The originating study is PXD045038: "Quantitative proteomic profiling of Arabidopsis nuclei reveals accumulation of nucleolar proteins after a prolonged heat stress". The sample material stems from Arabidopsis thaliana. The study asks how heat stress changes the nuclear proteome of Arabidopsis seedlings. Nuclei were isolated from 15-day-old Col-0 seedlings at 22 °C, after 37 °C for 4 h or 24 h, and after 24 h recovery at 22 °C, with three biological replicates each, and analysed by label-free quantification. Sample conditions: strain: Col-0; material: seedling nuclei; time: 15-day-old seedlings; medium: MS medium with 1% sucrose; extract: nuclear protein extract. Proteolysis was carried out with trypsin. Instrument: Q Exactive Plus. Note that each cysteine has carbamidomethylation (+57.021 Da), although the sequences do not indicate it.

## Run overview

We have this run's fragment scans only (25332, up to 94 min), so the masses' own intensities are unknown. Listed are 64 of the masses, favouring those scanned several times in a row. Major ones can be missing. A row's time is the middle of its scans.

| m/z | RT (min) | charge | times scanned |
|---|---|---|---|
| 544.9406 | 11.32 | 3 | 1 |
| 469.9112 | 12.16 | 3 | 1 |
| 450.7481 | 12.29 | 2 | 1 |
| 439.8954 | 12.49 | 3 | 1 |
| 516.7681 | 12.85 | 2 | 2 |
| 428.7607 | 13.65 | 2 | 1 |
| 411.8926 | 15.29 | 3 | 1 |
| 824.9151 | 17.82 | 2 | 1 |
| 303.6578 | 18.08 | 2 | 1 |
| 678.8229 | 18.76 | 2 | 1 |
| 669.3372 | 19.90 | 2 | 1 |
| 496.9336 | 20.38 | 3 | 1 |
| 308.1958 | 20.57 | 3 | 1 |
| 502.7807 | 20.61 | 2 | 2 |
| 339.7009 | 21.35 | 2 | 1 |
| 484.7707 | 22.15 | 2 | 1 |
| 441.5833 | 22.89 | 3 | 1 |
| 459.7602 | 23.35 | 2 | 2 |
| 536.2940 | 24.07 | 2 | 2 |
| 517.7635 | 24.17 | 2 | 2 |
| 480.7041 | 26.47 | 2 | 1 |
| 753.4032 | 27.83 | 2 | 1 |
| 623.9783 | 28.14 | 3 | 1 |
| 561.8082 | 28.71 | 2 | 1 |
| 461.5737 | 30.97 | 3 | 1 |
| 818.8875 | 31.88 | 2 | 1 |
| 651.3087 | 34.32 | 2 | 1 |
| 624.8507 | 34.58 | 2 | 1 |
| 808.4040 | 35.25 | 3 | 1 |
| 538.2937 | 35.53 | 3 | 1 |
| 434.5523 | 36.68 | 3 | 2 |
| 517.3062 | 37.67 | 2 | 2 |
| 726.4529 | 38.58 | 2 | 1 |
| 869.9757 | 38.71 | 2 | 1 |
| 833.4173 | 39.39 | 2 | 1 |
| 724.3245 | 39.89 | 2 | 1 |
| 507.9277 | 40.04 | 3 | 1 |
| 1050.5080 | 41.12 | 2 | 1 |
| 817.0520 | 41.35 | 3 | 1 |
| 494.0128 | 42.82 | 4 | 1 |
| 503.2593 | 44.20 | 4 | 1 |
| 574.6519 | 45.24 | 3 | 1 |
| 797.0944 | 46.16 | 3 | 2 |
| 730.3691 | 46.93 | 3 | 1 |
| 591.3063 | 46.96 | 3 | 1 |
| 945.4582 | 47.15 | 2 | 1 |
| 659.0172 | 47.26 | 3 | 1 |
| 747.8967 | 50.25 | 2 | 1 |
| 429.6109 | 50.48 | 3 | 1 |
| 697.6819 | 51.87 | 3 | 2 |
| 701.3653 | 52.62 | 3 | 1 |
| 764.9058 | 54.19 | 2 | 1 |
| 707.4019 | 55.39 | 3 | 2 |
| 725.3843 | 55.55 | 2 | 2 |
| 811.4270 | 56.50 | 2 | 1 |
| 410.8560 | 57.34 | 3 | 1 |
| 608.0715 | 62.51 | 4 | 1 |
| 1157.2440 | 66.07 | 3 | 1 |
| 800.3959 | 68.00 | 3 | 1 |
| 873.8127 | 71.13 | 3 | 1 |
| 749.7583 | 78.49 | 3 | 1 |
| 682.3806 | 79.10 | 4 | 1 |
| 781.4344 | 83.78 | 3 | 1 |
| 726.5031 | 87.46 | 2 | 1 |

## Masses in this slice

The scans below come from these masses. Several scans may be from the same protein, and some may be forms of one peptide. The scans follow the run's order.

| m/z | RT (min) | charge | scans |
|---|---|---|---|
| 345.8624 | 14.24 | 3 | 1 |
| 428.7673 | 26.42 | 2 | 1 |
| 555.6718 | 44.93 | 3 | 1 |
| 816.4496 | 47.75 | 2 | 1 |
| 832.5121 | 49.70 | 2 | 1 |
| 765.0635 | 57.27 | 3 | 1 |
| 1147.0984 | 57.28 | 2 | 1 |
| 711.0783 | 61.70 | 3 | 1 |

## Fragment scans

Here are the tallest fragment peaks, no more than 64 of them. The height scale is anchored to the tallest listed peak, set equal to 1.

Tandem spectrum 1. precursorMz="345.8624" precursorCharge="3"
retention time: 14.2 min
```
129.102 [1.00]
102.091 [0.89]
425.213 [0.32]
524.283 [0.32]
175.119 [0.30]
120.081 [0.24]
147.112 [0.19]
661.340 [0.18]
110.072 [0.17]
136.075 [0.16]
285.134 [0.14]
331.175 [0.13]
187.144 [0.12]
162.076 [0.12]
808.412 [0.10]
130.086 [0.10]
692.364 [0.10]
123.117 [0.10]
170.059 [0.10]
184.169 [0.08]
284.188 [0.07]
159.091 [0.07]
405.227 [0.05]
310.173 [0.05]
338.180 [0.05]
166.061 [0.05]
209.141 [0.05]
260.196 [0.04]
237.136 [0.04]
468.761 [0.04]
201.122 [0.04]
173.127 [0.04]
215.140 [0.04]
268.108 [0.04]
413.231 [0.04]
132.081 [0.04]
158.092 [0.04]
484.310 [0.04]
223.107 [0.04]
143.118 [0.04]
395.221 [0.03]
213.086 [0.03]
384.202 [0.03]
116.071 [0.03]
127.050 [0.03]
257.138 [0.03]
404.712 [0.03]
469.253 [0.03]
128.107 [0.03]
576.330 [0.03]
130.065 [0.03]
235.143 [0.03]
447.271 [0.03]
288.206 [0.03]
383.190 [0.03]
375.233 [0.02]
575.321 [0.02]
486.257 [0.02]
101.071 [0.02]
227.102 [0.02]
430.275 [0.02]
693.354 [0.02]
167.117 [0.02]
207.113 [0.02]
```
Labelled peaks: imm(H) 110.072, imm(F) 120.081, imm(Y) 136.075, y1-NH3 158.092, y1 175.119, y5(2+) 331.175, y2 338.180, b3 375.233, FHV internal 384.202, y6(2+) 404.712, KFH internal 413.231, y3 425.213, y7(2+) 468.761, y4 524.283, y5 661.340, y6 808.412
First choice: VKFHVSYR (prob. 0.99)

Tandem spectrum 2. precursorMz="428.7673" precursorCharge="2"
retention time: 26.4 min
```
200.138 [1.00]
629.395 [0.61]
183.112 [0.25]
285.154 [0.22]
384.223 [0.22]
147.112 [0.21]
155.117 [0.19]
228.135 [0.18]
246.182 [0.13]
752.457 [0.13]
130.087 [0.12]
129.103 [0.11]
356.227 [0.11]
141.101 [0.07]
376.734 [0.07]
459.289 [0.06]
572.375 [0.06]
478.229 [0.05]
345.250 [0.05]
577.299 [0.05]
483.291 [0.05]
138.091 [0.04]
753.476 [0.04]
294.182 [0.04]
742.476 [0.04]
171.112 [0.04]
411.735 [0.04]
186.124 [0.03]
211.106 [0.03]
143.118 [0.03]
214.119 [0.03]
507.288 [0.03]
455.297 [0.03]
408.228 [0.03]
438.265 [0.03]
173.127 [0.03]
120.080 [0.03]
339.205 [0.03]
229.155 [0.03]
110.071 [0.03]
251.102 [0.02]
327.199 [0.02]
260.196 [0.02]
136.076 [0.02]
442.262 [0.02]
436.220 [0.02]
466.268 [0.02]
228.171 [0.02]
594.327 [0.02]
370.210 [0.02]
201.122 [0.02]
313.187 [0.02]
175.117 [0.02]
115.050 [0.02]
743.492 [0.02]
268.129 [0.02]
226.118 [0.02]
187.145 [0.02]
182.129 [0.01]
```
Labelled peaks: y1-H2O 129.103, y1-NH3 130.087, LG-CO internal 143.118, y1 147.112, LG internal 171.112, NV-CO internal 186.124, a2 200.138, b2-NH3 211.106, NV internal 214.119, b2 228.135, y2-H2O 228.171, y2-NH3 229.155, y2 246.182, b3-NH3 268.129, b3 285.154, NVV internal 313.187, LNV internal 327.199, y3 345.250, GLNV internal 384.223, y4-NH3 442.262, y4 459.289, y5 572.375, b6-NH3 594.327, y6 629.395, y7 742.476
First choice: NLGLNVVK (prob. 0.99)

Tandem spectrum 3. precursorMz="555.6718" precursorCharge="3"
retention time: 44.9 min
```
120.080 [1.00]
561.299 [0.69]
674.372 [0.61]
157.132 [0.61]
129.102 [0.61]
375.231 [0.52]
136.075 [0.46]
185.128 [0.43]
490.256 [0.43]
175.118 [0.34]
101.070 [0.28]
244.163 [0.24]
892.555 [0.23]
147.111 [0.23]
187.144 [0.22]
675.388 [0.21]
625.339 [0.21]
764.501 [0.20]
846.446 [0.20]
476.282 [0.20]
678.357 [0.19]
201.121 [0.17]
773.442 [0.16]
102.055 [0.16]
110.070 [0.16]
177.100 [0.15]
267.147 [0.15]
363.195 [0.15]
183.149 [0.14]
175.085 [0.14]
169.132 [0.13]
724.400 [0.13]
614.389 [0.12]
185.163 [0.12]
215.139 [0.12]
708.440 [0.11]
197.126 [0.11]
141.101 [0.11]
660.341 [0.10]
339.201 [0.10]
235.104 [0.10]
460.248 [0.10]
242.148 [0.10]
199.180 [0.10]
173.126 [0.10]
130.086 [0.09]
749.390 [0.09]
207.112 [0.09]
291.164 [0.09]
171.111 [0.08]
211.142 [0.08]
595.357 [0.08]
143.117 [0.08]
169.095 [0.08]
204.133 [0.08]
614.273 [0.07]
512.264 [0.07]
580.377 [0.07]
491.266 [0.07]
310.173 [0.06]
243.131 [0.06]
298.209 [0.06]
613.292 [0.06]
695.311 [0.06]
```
Labelled peaks: imm(Q) 101.070, a2 157.132, y1 175.118, b2 185.128, b3 298.209, PLQ internal 339.201, y3 375.231, y4 490.256, y5 561.299, y6 674.372, y12-H2O(2+) 675.388, b7 764.501, y7 773.442, b8 892.555
First choice: ALIKPLQQVLAN(deam)SLR (prob. 0.99)

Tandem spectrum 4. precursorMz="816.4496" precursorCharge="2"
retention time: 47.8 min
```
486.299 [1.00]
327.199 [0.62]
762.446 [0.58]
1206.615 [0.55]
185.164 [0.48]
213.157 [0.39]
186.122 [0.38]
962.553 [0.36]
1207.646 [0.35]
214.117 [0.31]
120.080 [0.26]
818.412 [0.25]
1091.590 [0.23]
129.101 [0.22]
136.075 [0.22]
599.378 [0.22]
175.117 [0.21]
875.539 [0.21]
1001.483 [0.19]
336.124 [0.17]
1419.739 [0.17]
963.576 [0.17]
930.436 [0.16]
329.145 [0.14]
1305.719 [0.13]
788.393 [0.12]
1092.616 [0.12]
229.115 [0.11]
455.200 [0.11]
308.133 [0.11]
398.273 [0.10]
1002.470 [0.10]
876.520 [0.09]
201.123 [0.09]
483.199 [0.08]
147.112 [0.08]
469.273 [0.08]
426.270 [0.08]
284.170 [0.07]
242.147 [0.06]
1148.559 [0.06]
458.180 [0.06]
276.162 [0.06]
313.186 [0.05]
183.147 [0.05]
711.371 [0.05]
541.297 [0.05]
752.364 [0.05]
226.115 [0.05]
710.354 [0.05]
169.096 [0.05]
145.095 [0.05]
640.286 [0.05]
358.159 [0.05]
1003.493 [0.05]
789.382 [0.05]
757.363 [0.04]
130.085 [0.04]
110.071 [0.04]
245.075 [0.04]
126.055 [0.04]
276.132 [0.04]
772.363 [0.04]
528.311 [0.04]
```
Labelled peaks: imm(Y) 136.075, y1 175.117, a2 185.164, VN-CO internal 186.122, SI internal 201.123, b2 213.157, VN internal 214.117, DE internal 245.075, y2 276.162, VNV internal 313.186, b3 327.199, a4 398.273, b4 426.270, y4-NH3 469.273, y4 486.299, b5 541.297, y5 599.378, b7 757.363, y6 762.446, y7 875.539, y8 962.553, y9 1091.590, y10 1206.615, y11 1305.719, y12 1419.739
First choice: LVNVDESIYIPITR (prob. 0.99)

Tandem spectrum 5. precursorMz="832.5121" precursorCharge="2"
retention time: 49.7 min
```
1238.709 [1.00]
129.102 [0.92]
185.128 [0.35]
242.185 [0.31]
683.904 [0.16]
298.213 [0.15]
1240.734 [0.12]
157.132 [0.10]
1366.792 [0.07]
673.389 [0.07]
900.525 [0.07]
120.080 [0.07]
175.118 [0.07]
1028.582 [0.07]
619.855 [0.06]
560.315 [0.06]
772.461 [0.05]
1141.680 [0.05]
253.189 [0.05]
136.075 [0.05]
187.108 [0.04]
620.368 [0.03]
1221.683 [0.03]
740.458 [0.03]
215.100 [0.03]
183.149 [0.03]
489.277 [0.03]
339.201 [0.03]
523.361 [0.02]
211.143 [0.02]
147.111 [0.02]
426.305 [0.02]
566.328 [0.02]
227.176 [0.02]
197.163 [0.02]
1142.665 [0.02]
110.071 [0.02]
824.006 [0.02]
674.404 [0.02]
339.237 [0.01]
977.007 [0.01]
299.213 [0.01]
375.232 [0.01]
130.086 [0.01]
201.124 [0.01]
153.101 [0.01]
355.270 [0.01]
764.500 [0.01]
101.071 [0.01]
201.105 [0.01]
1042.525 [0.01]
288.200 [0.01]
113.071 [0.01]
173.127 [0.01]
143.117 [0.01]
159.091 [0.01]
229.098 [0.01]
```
Relative to scan 3, this peptide measures about 0.98 Da lighter. Shared peaks include scan 3's b2, b3, b7, y1 and y3. Moved by the same mass: that scan's y4 to 489.277, y5 to 560.315, y6 to 673.389, y7 to 772.461.
Labelled peaks: imm(Q) 101.071, a2 157.132, SL-CO internal 173.127, y1 175.118, PL-CO internal 183.149, b2 185.128, SL internal 201.124, PL internal 211.143, LI internal 227.176, IK internal 242.185, y2 288.200, b3 298.213, PLQ internal 339.201, IKP internal 339.237, LIK internal 355.270, y3 375.232, b4 426.305, y4 489.277, b5 523.361, y5 560.315, PLQQV internal 566.328, y11(2+) 619.855, y6 673.389, y12(2+) 683.904, y13(2+) 740.458, b7 764.500, y7 772.461, precursor-NH3(2+) 824.006, y8 900.525, y9 1028.582, y10 1141.680, y11-NH3 1221.683, y11 1238.709, y12 1366.792
First choice: ALIKPLQQVLANSLR (prob. 0.99)

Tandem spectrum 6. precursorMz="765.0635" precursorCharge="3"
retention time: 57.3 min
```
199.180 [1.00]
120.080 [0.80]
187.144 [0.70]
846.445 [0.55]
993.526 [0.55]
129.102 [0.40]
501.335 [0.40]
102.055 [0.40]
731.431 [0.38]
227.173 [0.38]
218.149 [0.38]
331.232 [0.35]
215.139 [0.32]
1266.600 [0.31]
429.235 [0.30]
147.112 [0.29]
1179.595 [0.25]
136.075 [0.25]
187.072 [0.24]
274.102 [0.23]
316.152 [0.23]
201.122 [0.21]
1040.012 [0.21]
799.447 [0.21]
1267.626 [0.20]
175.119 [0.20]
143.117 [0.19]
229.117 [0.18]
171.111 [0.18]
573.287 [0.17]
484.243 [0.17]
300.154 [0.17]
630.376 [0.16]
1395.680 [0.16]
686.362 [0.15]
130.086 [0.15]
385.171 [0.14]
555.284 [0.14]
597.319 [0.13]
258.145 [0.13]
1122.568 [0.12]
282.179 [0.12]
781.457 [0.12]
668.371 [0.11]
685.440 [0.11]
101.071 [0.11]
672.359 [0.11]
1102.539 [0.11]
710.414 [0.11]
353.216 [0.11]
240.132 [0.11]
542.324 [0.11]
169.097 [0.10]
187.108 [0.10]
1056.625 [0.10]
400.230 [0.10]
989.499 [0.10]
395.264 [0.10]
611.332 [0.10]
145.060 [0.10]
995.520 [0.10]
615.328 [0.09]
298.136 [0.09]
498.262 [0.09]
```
Labelled peaks: imm(E) 102.055, imm(F) 120.080, y1-H2O 129.102, y1-NH3 130.086, VA-CO internal 143.117, SG internal 145.060, y1 147.112, SV-H2O internal 169.097, VA internal 171.111, GE internal 187.072, SV internal 187.108, a2 199.180, y2-NH3 201.122, y2 218.149, b2 227.173, DI internal 229.117, SVA-H2O internal 240.132, SVA internal 258.145, ESG internal 274.102, ISD-H2O internal 298.136, AVE internal 300.154, ISD internal 316.152, y3 331.232, b4 429.235, y5 501.335, b5 542.324, b6-H2O 611.332, y6 630.376, b7-H2O 710.414, y7 731.431, b8-H2O 781.457, b8 799.447, y8 846.445, y9 993.526, y10 1122.568, y11 1179.595, y12 1266.600, y13 1395.680
First choice: IISDISVAVESGEFDTEGLLAK (prob. 0.99)

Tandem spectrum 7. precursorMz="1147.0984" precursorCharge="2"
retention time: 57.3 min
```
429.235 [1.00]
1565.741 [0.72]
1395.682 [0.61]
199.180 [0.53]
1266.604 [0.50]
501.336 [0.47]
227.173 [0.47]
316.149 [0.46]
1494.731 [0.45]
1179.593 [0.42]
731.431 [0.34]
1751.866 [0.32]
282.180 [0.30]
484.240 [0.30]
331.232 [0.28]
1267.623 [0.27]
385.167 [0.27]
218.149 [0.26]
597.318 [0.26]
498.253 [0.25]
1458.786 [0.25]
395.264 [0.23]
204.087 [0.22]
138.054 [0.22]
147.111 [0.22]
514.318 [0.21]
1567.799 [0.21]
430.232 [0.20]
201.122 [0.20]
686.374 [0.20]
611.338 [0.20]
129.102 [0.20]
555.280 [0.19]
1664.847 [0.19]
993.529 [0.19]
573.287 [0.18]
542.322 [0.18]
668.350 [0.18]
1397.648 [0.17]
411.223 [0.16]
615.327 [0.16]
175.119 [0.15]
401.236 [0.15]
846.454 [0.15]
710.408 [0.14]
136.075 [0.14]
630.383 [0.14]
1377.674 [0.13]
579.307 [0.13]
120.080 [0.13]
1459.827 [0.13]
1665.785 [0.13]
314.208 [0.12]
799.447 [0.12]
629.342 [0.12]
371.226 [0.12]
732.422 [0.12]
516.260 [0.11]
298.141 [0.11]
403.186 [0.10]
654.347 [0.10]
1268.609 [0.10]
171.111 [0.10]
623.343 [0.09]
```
The same neutral mass as scan 6, at another charge and at about the same time. The peaks in common include that scan's y5, y6, y7, y8, y9, y11, y12 and y13.
Labelled peaks: imm(F) 120.080, y1-H2O 129.102, y1 147.111, VA internal 171.111, a2 199.180, y2-NH3 201.122, y2 218.149, b2 227.173, ISD-H2O internal 298.141, b3 314.208, ISD internal 316.149, y3 331.232, ISVA internal 371.226, a4 401.236, b4-H2O 411.223, b4 429.235, y5 501.336, a5 514.318, b5 542.322, b6-H2O 611.338, b6 629.342, y6 630.383, b7-H2O 710.408, y7 731.431, b8 799.447, y8 846.454, y9 993.529, y11 1179.593, y12 1266.604, y13-H2O 1377.674, y13 1395.682, y14 1494.731, y15 1565.741, y16 1664.847, y17 1751.866
First choice: IISDISVAVESGEFDTEGLLAK (prob. 0.99)

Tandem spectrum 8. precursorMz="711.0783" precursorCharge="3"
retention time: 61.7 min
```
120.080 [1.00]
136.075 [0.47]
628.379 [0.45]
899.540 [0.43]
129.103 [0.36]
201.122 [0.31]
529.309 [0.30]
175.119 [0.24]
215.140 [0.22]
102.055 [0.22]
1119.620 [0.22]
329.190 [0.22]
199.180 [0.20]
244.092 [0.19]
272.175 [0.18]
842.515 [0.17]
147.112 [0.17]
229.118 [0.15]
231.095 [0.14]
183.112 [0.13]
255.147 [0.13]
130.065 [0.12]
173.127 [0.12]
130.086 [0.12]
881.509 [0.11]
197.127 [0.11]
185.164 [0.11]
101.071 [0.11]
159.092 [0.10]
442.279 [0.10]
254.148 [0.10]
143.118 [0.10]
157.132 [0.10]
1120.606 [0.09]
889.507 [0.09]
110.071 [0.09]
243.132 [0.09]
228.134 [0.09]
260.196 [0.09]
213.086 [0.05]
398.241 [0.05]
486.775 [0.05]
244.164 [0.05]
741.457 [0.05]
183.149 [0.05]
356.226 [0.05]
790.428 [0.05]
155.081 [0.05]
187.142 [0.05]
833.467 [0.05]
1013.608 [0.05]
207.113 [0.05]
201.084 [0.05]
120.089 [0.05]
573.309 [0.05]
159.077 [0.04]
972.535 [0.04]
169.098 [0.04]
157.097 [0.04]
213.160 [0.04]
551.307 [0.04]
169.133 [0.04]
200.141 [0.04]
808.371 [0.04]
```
Labelled peaks: imm(Q) 101.071, imm(E) 102.055, b2-H2O(2+) 120.080, GP internal 155.081, GT internal 159.077, SL-CO internal 173.127, y1 175.119, SL-H2O internal 183.112, LV-CO internal 185.164, TL-H2O internal 197.127, QV-CO internal 200.141, SL internal 201.122, LV internal 213.160, TL internal 215.140, QV internal 228.134, EI internal 243.132, y2-NH3 255.147, y2 272.175, y3 329.190, b3 356.226, y4 442.279, b9-H2O(2+) 486.775, y5 529.309, b10-H2O(2+) 551.307, b5-NH3 573.309, y6 628.379, y7 741.457, y8 842.515, y9-H2O 881.509, b8 889.507, y9 899.540, b9-H2O 972.535, b10 1119.620
First choice: KQVFSLSVTEIGTLVSLGPR (prob. 0.99)

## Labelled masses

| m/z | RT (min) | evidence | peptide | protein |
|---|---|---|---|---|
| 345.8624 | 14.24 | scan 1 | VKFHVSYR | ACR11 |
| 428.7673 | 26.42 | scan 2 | NLGLNVVK | ACR11 |
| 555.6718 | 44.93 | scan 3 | ALIKPLQQVLAN(deam)SLR | ACR11 |
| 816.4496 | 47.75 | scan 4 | LVNVDESIYIPITR | WHY1 |
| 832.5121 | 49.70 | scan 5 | ALIKPLQQVLANSLR | ACR11 |
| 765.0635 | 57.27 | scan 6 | IISDISVAVESGEFDTEGLLAK | ACR11 |
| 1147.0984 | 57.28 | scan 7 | IISDISVAVESGEFDTEGLLAK | ACR11 |
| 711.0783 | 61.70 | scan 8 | KQVFSLSVTEIGTLVSLGPR | WHY1 |

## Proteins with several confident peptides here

- Scans 1, 2, 3, 5, 6 and 7: 4 peptides of ACT domain-containing protein ACR11 (ACR11, Q9FZ47). These scans cover residues 119-126, 231-260 and 263-277 of its 290 residues.
- Scans 4 and 8: 2 peptides of Single-stranded DNA-binding protein WHY1, chloroplastic (WHY1, Q9M9S3). These scans cover residues 137-156 and 200-213 of its 263 residues.